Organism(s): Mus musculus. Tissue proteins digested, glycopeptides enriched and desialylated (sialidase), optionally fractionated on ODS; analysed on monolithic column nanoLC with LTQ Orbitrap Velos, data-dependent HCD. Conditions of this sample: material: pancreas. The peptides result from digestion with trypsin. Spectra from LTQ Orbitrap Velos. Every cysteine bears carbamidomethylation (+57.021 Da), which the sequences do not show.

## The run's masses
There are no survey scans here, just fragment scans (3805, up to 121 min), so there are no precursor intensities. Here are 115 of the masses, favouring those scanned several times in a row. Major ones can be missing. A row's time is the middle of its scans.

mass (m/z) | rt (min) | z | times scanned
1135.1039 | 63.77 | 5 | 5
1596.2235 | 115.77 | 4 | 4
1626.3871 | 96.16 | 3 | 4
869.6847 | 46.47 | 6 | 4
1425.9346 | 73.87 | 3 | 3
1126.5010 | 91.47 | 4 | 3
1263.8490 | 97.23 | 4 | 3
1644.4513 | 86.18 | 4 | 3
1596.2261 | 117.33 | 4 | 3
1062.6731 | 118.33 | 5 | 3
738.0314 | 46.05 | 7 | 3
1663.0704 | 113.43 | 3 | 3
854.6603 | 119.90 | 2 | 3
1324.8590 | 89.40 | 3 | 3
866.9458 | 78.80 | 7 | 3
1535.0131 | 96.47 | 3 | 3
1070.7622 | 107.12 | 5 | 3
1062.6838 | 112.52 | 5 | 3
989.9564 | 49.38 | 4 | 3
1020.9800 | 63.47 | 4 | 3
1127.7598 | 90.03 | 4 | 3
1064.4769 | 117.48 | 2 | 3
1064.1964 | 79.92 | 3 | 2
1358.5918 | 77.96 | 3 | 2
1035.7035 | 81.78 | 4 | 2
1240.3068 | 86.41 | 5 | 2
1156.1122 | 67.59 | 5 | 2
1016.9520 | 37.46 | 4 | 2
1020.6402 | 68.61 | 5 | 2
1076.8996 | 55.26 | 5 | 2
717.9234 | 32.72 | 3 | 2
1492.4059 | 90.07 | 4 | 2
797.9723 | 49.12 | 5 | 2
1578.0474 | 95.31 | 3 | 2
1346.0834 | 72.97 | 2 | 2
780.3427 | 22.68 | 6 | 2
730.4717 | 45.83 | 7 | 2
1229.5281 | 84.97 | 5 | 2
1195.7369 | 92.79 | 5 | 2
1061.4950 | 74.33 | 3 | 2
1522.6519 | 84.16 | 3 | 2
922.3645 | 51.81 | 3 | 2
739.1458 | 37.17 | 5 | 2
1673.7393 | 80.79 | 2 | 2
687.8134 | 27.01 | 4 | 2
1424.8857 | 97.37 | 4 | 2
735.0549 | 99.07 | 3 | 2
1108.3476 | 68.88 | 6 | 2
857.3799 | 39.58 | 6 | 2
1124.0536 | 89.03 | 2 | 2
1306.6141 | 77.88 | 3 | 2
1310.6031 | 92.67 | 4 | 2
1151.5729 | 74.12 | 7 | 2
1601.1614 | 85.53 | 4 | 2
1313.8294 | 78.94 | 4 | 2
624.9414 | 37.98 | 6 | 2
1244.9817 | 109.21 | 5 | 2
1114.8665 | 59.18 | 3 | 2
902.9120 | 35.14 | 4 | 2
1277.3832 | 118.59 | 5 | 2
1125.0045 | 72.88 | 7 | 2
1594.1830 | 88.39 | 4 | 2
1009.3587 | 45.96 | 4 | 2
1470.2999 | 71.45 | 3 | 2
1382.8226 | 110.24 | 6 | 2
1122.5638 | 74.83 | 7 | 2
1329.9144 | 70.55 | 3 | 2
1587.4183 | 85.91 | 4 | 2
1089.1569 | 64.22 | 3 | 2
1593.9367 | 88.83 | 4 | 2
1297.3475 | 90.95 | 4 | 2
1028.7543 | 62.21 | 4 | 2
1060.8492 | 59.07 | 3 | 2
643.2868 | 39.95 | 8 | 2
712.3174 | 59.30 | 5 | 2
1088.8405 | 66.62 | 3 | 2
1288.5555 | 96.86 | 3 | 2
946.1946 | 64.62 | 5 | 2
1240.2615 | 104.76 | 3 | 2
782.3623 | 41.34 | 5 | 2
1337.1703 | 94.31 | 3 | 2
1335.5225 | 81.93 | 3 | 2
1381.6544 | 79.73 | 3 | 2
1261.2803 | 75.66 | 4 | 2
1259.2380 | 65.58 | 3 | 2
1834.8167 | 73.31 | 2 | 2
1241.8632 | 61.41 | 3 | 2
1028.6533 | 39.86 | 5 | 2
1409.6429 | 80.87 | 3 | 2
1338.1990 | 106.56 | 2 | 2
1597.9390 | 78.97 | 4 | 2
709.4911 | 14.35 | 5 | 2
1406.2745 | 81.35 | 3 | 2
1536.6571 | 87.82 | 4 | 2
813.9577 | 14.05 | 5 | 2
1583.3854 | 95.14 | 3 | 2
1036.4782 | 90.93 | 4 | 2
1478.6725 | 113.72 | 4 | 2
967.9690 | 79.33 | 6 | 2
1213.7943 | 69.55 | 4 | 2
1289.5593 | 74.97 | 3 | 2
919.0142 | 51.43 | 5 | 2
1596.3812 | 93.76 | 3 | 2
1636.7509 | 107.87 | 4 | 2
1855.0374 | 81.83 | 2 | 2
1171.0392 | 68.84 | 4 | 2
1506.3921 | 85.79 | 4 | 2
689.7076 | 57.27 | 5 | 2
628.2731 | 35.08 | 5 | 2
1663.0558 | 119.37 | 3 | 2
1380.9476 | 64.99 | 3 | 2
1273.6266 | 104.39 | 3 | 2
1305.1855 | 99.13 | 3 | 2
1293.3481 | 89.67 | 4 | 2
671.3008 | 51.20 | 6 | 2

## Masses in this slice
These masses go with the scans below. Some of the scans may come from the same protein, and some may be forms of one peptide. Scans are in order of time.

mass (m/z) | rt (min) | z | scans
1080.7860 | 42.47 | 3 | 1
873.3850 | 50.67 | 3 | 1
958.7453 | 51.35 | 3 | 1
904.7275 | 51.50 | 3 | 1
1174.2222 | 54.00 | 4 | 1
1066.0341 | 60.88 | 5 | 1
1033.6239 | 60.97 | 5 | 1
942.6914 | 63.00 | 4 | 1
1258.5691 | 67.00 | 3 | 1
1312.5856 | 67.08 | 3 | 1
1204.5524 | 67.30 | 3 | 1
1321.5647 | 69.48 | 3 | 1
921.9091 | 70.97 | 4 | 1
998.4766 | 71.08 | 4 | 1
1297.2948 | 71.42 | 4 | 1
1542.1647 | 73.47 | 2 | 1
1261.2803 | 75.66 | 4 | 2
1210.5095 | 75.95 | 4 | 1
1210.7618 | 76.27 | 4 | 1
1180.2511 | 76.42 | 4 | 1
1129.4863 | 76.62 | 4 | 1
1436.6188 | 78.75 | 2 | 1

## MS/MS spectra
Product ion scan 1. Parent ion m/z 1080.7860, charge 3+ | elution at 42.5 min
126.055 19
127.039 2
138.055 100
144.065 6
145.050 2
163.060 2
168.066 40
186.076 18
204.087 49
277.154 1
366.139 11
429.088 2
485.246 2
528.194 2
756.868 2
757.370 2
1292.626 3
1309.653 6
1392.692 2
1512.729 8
Candidates: {"YLYLASNHSNK, glycosylated (about 1931 Da of glycan, composition uncertain)": 0.90}
Interpreted peaks:
485.25 y4
757.37 y7
277.15 b2
138.06 oxonium HexNAc fragment
144.07 oxonium HexNAc fragment
168.07 oxonium HexNAc-2H2O
186.08 oxonium HexNAc-H2O
204.09 oxonium HexNAc
366.14 oxonium HexHexNAc
528.19 oxonium Hex2HexNAc
756.87 Y1(2+)
1309.65 Y0
1512.73 Y1

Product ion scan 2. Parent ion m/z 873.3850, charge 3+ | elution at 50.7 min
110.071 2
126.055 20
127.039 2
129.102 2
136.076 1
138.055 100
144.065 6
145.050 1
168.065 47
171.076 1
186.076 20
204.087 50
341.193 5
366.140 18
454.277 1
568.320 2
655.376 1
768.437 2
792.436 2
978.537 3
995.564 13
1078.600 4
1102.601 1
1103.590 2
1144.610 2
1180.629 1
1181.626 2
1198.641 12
Candidates: {"N[+1622.5816]LSLNIHGK": 0.90}
Interpreted peaks:
341.19 y3
454.28 y4
568.32 y5
768.44 y7
655.38 b6
792.44 b7
129.10 y1-18
138.06 oxonium HexNAc fragment
144.07 oxonium HexNAc fragment
168.07 oxonium HexNAc-2H2O
186.08 oxonium HexNAc-H2O
204.09 oxonium HexNAc
366.14 oxonium HexHexNAc
995.56 Y0
1198.64 Y1
110.07 H immonium

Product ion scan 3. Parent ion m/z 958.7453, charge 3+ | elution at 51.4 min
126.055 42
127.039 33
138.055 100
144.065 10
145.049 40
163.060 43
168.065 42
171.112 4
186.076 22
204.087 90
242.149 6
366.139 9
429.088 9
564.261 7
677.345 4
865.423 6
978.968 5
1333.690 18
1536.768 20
Candidates: {"LGAINSTLSNESK + an N-glycan of composition HexNAc2Hex7 (+1540.529 Da) (site open)": 0.90}
Interpreted peaks:
564.26 y5
677.35 y6
865.42 y8
171.11 b2
242.15 b3
138.06 oxonium HexNAc fragment
144.07 oxonium HexNAc fragment
168.07 oxonium HexNAc-2H2O
186.08 oxonium HexNAc-H2O
204.09 oxonium HexNAc
366.14 oxonium HexHexNAc
1333.69 Y0
1536.77 Y1

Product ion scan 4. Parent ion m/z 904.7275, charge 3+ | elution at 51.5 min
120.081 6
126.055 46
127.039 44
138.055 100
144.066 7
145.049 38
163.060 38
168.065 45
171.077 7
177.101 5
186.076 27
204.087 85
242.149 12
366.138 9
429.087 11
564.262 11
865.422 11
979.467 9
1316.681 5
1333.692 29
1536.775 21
Candidates: {"LGAINSTLSNESK + an N-glycan of composition HexNAc2Hex6 (+1378.476 Da) (site open)": 0.90}
Interpreted peaks:
564.26 y5
865.42 y8
979.47 y9
242.15 b3
138.06 oxonium HexNAc fragment
144.07 oxonium HexNAc fragment
168.07 oxonium HexNAc-2H2O
186.08 oxonium HexNAc-H2O
204.09 oxonium HexNAc
366.14 oxonium HexHexNAc
1333.69 Y0
1536.78 Y1

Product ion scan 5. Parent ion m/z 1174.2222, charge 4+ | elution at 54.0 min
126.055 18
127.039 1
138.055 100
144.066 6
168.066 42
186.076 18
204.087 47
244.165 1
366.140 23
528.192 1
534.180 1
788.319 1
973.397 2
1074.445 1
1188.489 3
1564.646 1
Candidates: unknown

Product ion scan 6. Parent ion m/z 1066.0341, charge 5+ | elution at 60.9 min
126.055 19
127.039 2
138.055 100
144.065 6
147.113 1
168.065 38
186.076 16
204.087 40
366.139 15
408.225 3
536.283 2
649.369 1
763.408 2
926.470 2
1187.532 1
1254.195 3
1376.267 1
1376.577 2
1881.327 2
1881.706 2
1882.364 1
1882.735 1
Candidates: unknown

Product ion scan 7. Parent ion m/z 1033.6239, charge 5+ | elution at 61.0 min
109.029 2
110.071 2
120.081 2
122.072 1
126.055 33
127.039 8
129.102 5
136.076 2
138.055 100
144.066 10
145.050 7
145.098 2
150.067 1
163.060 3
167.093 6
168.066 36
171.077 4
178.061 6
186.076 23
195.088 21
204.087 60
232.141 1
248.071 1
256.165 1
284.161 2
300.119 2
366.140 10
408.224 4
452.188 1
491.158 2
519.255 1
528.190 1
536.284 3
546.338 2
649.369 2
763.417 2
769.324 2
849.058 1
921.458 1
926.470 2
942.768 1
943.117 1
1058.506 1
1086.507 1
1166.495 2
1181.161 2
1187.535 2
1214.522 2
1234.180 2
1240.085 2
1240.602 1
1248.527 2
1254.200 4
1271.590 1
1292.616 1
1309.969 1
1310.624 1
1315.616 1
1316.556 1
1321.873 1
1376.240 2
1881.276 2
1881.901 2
Candidates: unknown

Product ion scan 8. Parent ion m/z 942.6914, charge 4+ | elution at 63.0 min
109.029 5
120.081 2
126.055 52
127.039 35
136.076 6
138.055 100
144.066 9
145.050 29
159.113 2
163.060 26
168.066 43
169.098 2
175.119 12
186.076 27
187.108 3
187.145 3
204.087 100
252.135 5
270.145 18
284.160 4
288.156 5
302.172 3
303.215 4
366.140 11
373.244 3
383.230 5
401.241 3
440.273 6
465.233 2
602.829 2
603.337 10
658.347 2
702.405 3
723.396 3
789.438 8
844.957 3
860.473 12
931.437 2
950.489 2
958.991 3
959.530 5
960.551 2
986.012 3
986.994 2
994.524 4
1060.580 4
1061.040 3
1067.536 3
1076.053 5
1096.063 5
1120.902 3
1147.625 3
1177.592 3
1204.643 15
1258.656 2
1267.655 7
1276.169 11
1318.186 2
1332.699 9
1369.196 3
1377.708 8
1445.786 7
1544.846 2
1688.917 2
Candidates: {"VSTLYANN[+1216.4229]GSVLQGSTVASVYHKR": 0.90}
Interpreted peaks:
175.12 y1
303.22 y2
440.27 y3
603.34 y4
302.17 y4(2+)
702.41 y5
789.44 y6
860.47 y7
1060.58 y9
1147.63 y10
1204.64 y11
602.83 y11(2+)
1332.70 y12
1445.79 y13
723.40 y13(2+)
1544.85 y14
1688.92 y16
844.96 y16(2+)
994.52 y19(2+)
1076.05 y20(2+)
187.11 b2
288.16 b3
401.24 b4
658.35 y12-17(2+)
950.49 y18-17(2+)
986.01 y19-17(2+)
1067.54 y20-17(2+)
169.10 b2-18
270.15 b3-18
383.23 b4-18
159.11 a2
373.24 a4
138.06 oxonium HexNAc fragment
144.07 oxonium HexNAc fragment
168.07 oxonium HexNAc-2H2O
186.08 oxonium HexNAc-H2O
204.09 oxonium HexNAc
366.14 oxonium HexHexNAc
1276.17 Y0(2+)
1377.71 Y1(2+)
465.23 int(STLY)
136.08 Y immonium

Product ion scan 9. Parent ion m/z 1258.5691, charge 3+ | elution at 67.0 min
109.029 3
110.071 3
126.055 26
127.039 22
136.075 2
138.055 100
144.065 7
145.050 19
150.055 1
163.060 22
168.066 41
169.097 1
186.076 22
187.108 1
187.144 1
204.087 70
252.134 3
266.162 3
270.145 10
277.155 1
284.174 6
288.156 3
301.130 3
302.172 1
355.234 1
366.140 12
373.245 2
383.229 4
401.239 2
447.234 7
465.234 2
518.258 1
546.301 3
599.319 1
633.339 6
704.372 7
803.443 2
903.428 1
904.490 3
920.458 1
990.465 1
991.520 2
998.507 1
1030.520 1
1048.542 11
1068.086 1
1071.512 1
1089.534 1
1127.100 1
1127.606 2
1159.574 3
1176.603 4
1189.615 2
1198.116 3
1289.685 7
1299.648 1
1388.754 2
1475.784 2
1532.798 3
Candidates: {"VSTLYANN[+1378.4757]GSVLQGSTVASVYHK": 0.90}
Interpreted peaks:
284.17 y2
447.23 y3
546.30 y4
633.34 y5
704.37 y6
803.44 y7
904.49 y8
991.52 y9
1048.54 y10
1176.60 y11
1289.69 y12
1388.75 y13
1475.78 y14
1532.80 y15
187.11 b2
288.16 b3
401.24 b4
266.16 y2-18
1159.57 y11-17
169.10 b2-18
270.15 b3-18
383.23 b4-18
903.43 b9-17
373.25 a4
138.06 oxonium HexNAc fragment
144.07 oxonium HexNAc fragment
168.07 oxonium HexNAc-2H2O
186.08 oxonium HexNAc-H2O
204.09 oxonium HexNAc
366.14 oxonium HexHexNAc
1198.12 Y0(2+)
1299.65 Y1(2+)
277.16 int(LY)
301.13 int(YH)
302.17 int(STL)
465.23 int(STLY)
110.07 H immonium
136.08 Y immonium

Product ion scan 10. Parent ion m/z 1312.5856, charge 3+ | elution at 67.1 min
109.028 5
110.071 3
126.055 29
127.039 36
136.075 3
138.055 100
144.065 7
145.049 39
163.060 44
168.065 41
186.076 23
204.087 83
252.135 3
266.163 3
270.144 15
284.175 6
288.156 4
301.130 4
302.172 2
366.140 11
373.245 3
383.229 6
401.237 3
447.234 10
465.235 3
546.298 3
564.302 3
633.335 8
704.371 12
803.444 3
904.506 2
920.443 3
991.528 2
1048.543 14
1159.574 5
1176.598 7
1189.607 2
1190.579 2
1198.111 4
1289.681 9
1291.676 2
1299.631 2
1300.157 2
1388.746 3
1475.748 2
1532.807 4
Candidates: {"VSTLYANN[+1540.5285]GSVLQGSTVASVYHK": 0.90}
Interpreted peaks:
284.18 y2
447.23 y3
546.30 y4
633.34 y5
704.37 y6
803.44 y7
904.51 y8
991.53 y9
1048.54 y10
1176.60 y11
1289.68 y12
1388.75 y13
1532.81 y15
288.16 b3
401.24 b4
564.30 b5
920.44 b9
266.16 y2-18
1159.57 y11-17
270.14 b3-18
383.23 b4-18
373.25 a4
138.06 oxonium HexNAc fragment
144.07 oxonium HexNAc fragment
168.07 oxonium HexNAc-2H2O
186.08 oxonium HexNAc-H2O
204.09 oxonium HexNAc
366.14 oxonium HexHexNAc
1198.11 Y0(2+)
1299.63 Y1(2+)
301.13 int(YH)
302.17 int(STL)
465.24 int(STLY)
110.07 H immonium
136.08 Y immonium

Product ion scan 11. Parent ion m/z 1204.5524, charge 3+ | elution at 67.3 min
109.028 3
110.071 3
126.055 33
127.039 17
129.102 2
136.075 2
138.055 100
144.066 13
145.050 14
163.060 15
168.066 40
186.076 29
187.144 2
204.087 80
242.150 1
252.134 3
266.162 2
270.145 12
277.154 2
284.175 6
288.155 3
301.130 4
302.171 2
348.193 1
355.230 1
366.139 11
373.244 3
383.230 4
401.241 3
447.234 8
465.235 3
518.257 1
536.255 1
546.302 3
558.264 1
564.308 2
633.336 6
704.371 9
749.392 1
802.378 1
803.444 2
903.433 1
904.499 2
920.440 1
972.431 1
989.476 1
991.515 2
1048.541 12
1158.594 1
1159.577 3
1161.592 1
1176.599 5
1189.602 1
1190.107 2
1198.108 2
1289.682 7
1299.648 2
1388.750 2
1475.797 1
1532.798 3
Candidates: {"VSTLYANN[+1216.4229]GSVLQGSTVASVYHK": 0.90}
Interpreted peaks:
284.18 y2
447.23 y3
546.30 y4
633.34 y5
704.37 y6
803.44 y7
904.50 y8
991.52 y9
1048.54 y10
1176.60 y11
1289.68 y12
1388.75 y13
1475.80 y14
1532.80 y15
288.16 b3
401.24 b4
564.31 b5
749.39 b7
920.44 b9
129.10 y1-18
266.16 y2-18
1158.59 y11-18
1159.58 y11-17
270.15 b3-18
383.23 b4-18
903.43 b9-17
989.48 b10-18
373.24 a4
138.06 oxonium HexNAc fragment
144.07 oxonium HexNAc fragment
168.07 oxonium HexNAc-2H2O
186.08 oxonium HexNAc-H2O
204.09 oxonium HexNAc
366.14 oxonium HexHexNAc
1198.11 Y0(2+)
1299.65 Y1(2+)
242.15 int(LQ)
277.15 int(LY)
301.13 int(YH)
302.17 int(STL)
348.19 int(LYA)
465.24 int(STLY)
110.07 H immonium
136.08 Y immonium

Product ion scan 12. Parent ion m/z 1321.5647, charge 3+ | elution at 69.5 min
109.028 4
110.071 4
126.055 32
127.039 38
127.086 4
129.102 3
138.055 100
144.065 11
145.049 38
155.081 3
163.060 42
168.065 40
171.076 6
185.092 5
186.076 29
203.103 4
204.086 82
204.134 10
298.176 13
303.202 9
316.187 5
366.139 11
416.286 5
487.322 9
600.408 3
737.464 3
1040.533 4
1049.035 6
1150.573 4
Candidates: {"TTLVDNNTWNNSHIALVGK with an N-glycan of about 1865 Da, composition not settled, taking the precursor as the M+1 isotope peak": 0.90}
Interpreted peaks:
204.13 y2
303.20 y3
416.29 y4
487.32 y5
600.41 y6
737.46 y7
203.10 b2
316.19 b3
129.10 y1-18
185.09 b2-18
298.18 b3-18
138.06 oxonium HexNAc fragment
144.07 oxonium HexNAc fragment
168.07 oxonium HexNAc-2H2O
186.08 oxonium HexNAc-H2O
204.09 oxonium HexNAc
366.14 oxonium HexHexNAc
1049.04 Y0(2+)
1150.57 Y1(2+)
110.07 H immonium

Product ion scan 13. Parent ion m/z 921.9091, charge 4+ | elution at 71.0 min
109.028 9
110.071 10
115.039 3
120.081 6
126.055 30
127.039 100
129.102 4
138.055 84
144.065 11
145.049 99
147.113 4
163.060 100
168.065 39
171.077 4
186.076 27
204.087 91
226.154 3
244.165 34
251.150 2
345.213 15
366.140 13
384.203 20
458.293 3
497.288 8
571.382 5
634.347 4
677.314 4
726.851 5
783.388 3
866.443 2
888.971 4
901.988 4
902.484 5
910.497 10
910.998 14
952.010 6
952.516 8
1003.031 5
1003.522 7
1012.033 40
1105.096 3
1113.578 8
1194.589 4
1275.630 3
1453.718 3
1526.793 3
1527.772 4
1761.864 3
Candidates: {"VFHIHN[+1864.6342]ESWVLLTPK": 0.90}
Interpreted peaks:
147.11 y1
244.17 y2
345.21 y3
458.29 y4
571.38 y5
384.20 b3
497.29 b4
634.35 b5
129.10 y1-18
226.15 y2-18
138.06 oxonium HexNAc fragment
144.07 oxonium HexNAc fragment
168.07 oxonium HexNAc-2H2O
186.08 oxonium HexNAc-H2O
204.09 oxonium HexNAc
366.14 oxonium HexHexNAc
910.50 Y0(2+)
1012.03 Y1(2+)
1113.58 Y2(2+)
1275.63 Y4(2+)
251.15 int(HI)
110.07 H immonium
120.08 F immonium
911.00 Y0(2+) isotope

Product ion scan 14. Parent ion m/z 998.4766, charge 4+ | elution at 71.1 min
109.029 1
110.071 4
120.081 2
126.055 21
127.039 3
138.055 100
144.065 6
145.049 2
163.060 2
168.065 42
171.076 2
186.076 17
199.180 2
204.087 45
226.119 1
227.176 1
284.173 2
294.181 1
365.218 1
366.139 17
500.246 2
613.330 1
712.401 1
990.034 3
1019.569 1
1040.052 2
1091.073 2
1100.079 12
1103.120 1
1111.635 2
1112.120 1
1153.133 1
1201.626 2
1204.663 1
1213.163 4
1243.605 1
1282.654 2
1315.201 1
Candidates: {"LLPPVAFNHTIGHIVLSEHK plus an N-glycan near 1769 Da; its composition is open": 0.90}
Interpreted peaks:
284.17 y2
500.25 y4
613.33 y5
712.40 y6
1019.57 y9
227.18 b2
990.03 y18-17(2+)
199.18 a2
138.06 oxonium HexNAc fragment
144.07 oxonium HexNAc fragment
168.07 oxonium HexNAc-2H2O
186.08 oxonium HexNAc-H2O
204.09 oxonium HexNAc
366.14 oxonium HexHexNAc
1111.64 Y0(2+)
1213.16 Y1(2+)
294.18 int(PPV)
365.22 int(PPVA)
110.07 H immonium
120.08 F immonium

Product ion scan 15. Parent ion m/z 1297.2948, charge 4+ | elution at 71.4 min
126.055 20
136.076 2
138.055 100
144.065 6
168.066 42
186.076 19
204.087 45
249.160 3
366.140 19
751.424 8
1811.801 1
Candidates: none found

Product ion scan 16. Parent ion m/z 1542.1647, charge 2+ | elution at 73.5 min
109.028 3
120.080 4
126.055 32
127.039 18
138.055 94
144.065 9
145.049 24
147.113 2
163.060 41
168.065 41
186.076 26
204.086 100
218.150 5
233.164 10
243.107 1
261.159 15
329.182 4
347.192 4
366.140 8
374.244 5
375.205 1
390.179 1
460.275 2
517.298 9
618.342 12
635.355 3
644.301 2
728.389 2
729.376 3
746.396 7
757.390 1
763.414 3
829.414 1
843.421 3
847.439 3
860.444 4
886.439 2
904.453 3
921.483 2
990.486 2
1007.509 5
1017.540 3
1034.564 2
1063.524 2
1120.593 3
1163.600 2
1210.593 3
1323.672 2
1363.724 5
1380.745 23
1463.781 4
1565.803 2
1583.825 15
Candidates: {"IFIFN[+1702.5813]QTGIEAK": 0.90}
Interpreted peaks:
147.11 y1
218.15 y2
347.19 y3
460.28 y4
517.30 y5
618.34 y6
746.40 y7
860.44 y8
1007.51 y9
1120.59 y10
261.16 b2
374.24 b3
635.36 b5
763.41 b6
921.48 b8
1034.56 b9
1163.60 b10
329.18 y3-18
728.39 y7-18
729.38 y7-17
843.42 y8-17
990.49 y9-17
847.44 b7-17
904.45 b8-17
1017.54 b9-17
233.16 a2
138.06 oxonium HexNAc fragment
144.07 oxonium HexNAc fragment
168.07 oxonium HexNAc-2H2O
186.08 oxonium HexNAc-H2O
204.09 oxonium HexNAc
366.14 oxonium HexHexNAc
1380.75 Y0
1583.83 Y1
243.11 int(NQ)
390.18 int(FNQ)
120.08 F immonium

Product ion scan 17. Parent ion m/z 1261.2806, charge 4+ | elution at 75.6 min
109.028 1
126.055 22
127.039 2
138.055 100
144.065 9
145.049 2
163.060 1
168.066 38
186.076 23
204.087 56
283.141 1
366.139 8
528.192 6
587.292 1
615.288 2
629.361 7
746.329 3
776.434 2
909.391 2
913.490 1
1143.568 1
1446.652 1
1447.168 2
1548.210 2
Candidates: unassigned

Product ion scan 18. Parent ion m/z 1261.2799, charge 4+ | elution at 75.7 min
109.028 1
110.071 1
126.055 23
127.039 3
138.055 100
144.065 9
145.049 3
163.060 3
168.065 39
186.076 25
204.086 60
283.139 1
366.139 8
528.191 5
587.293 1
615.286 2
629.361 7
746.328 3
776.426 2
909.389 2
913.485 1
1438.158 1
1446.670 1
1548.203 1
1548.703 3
Candidates: {"YSVQHMYFTYN[+2149.7666]LSDTEHFPNAISK": 0.90}
Interpreted peaks:
629.36 y6
776.43 y7
913.49 y8
615.29 b5
746.33 b6
909.39 b7
587.29 a5
138.06 oxonium HexNAc fragment
144.07 oxonium HexNAc fragment
168.07 oxonium HexNAc-2H2O
186.08 oxonium HexNAc-H2O
204.09 oxonium HexNAc
366.14 oxonium HexHexNAc
528.19 oxonium Hex2HexNAc
1446.67 Y0(2+)
1548.20 Y1(2+)
283.14 int(PNA)
110.07 H immonium
1548.70 Y1(2+) isotope

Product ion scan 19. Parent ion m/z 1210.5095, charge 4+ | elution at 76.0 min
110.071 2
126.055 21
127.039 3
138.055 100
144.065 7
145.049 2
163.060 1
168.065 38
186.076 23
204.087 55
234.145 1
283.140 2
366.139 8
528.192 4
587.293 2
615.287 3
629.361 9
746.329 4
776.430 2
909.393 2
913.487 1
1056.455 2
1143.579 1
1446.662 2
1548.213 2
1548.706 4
Candidates: {"YSVQHMYFTYN[+1946.6873]LSDTEHFPNAISK": 0.90}
Interpreted peaks:
234.15 y2
629.36 y6
776.43 y7
913.49 y8
1143.58 y10
615.29 b5
746.33 b6
909.39 b7
1056.46 b8
587.29 a5
138.06 oxonium HexNAc fragment
144.07 oxonium HexNAc fragment
168.07 oxonium HexNAc-2H2O
186.08 oxonium HexNAc-H2O
204.09 oxonium HexNAc
366.14 oxonium HexHexNAc
528.19 oxonium Hex2HexNAc
1446.66 Y0(2+)
1548.21 Y1(2+)
283.14 int(PNA)
110.07 H immonium
1548.71 Y1(2+) isotope

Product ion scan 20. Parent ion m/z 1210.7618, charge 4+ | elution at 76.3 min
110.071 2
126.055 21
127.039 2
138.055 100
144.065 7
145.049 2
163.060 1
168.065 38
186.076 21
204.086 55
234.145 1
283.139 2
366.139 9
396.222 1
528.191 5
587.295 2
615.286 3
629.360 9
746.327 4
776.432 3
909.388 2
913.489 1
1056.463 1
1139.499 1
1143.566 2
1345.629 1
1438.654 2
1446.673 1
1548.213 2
Candidates: {"YSVQHMYFTYN[+1946.6873]LSDTEHFPNAISK selected as M+1": 0.90}
Interpreted peaks:
234.15 y2
629.36 y6
776.43 y7
913.49 y8
1143.57 y10
1345.63 y12
615.29 b5
746.33 b6
909.39 b7
1056.46 b8
1139.50 b9-18
587.30 a5
138.06 oxonium HexNAc fragment
144.07 oxonium HexNAc fragment
168.07 oxonium HexNAc-2H2O
186.08 oxonium HexNAc-H2O
204.09 oxonium HexNAc
366.14 oxonium HexHexNAc
528.19 oxonium Hex2HexNAc
1446.67 Y0(2+)
1548.21 Y1(2+)
283.14 int(PNA)
396.22 int(PNAI)
110.07 H immonium

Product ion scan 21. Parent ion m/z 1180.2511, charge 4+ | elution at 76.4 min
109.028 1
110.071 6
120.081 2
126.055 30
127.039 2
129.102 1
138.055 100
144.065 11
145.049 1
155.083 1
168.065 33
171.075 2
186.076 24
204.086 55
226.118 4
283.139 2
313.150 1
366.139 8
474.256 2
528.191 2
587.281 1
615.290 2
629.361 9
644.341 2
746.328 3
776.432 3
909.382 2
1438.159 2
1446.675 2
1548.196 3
Candidates: {"YSVQHMYFTYN[+1825.6610]LSDTEHFPNAISK": 0.90}
Interpreted peaks:
629.36 y6
776.43 y7
615.29 b5
746.33 b6
909.38 b7
129.10 y1-18
138.06 oxonium HexNAc fragment
144.07 oxonium HexNAc fragment
168.07 oxonium HexNAc-2H2O
186.08 oxonium HexNAc-H2O
204.09 oxonium HexNAc
366.14 oxonium HexHexNAc
528.19 oxonium Hex2HexNAc
1446.68 Y0(2+)
1548.20 Y1(2+)
283.14 int(PNA)
110.07 H immonium
120.08 F immonium

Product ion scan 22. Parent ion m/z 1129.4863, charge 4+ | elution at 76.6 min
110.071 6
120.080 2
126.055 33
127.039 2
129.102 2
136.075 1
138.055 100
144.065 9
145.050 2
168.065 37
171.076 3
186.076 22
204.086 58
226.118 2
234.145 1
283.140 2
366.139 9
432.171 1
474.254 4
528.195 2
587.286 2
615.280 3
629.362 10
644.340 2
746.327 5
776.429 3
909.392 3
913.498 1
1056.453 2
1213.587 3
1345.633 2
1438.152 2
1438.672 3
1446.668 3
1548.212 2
Candidates: {"YSVQHMYFTYN[+1622.5816]LSDTEHFPNAISK": 0.90}
Interpreted peaks:
234.15 y2
629.36 y6
776.43 y7
913.50 y8
1345.63 y12
615.28 b5
746.33 b6
909.39 b7
1056.45 b8
129.10 y1-18
138.06 oxonium HexNAc fragment
144.07 oxonium HexNAc fragment
168.07 oxonium HexNAc-2H2O
186.08 oxonium HexNAc-H2O
204.09 oxonium HexNAc
366.14 oxonium HexHexNAc
528.20 oxonium Hex2HexNAc
1446.67 Y0(2+)
1548.21 Y1(2+)
283.14 int(PNA)
432.17 int(HMY)
110.07 H immonium
120.08 F immonium
136.08 Y immonium

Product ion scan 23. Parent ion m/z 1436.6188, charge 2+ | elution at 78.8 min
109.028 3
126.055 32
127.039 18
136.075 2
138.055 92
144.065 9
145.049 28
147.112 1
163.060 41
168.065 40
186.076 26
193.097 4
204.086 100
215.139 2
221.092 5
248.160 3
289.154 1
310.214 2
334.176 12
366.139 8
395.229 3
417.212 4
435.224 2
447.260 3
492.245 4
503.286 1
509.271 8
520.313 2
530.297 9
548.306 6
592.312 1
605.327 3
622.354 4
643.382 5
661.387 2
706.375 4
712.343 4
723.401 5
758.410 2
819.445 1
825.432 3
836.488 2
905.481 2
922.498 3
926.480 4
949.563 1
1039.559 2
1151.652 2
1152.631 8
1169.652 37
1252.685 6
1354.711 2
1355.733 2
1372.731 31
Candidates: {"GYLLTLN[+1702.5813]FTK": 0.90}
Interpreted peaks:
147.11 y1
248.16 y2
395.23 y3
509.27 y4
622.35 y5
723.40 y6
836.49 y7
949.56 y8
221.09 b2
334.18 b3
447.26 b4
548.31 b5
661.39 b6
922.50 b8
492.25 y4-17
605.33 y5-17
706.38 y6-17
530.30 b5-18
643.38 b6-18
758.41 b7-17
905.48 b8-17
193.10 a2
520.31 a5
138.06 oxonium HexNAc fragment
144.07 oxonium HexNAc fragment
168.07 oxonium HexNAc-2H2O
186.08 oxonium HexNAc-H2O
204.09 oxonium HexNAc
366.14 oxonium HexHexNAc
1169.65 Y0
1372.73 Y1
215.14 int(LT)
136.08 Y immonium

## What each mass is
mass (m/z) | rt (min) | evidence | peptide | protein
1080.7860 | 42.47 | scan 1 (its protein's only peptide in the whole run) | YLYLASNHSNK, glycosylated (about 1931 Da of glycan, composition uncertain) | Aoc3 (rests on one peptide)
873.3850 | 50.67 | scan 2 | N[+1622.5816]LSLNIHGK | Lama2
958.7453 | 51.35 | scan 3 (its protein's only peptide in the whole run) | LGAINSTLSNESK, carrying an N-glycan of composition HexNAc2Hex7 (+1540.529 Da) at an undetermined site | Ero1b (rests on one peptide)
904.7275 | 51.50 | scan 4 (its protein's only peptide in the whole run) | LGAINSTLSNESK with an N-glycan of composition HexNAc2Hex6 (+1378.476 Da) (unlocalised) | Ero1b (rests on one peptide)
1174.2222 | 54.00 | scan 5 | unknown | -
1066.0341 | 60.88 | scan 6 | unknown | -
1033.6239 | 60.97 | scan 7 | unknown | -
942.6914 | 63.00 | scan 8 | VSTLYANN[+1216.4229]GSVLQGSTVASVYHKR | Pon3
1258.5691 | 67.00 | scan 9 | VSTLYANN[+1378.4757]GSVLQGSTVASVYHK | Pon3
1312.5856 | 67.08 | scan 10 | VSTLYANN[+1540.5285]GSVLQGSTVASVYHK | Pon3
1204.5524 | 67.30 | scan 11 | VSTLYANN[+1216.4229]GSVLQGSTVASVYHK | Pon3
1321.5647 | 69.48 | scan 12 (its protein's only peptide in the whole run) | TTLVDNNTWNNSHIALVGK plus an N-glycan near 1865 Da; its composition is open, taking the precursor as the M+1 isotope peak | Stt3b (rests on one peptide)
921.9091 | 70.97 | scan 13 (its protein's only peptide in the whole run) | VFHIHN[+1864.6342]ESWVLLTPK | Atrn (rests on one peptide)
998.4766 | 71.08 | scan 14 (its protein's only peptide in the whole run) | LLPPVAFNHTIGHIVLSEHK plus an N-glycan near 1769 Da; its composition is open | Mertk (rests on one peptide)
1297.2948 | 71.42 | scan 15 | unknown | -
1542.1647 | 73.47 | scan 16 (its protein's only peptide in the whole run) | IFIFN[+1702.5813]QTGIEAK | Txndc15 (rests on one peptide)
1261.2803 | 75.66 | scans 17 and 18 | YSVQHMYFTYN[+2149.7666]LSDTEHFPNAISK | Lamp1
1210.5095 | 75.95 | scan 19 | YSVQHMYFTYN[+1946.6873]LSDTEHFPNAISK | Lamp1
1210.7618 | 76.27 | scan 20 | YSVQHMYFTYN[+1946.6873]LSDTEHFPNAISK selected as M+1 | Lamp1
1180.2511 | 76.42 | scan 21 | YSVQHMYFTYN[+1825.6610]LSDTEHFPNAISK | Lamp1
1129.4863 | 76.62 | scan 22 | YSVQHMYFTYN[+1622.5816]LSDTEHFPNAISK | Lamp1
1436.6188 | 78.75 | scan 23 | GYLLTLN[+1702.5813]FTK | Lamp1

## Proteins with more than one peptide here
- Scans 8, 9, 10 and 11: 2 peptides of Serum paraoxonase/lactonase 3 (Pon3, Q62087). These scans cover residues 316-339 of its 354 residues.
- Scans 18, 19, 20, 21, 22 and 23: 2 peptides of Lysosome-associated membrane glycoprotein 1 (Lamp1, P11438). These scans cover residues 91-100 and 105-128 of its 406 residues.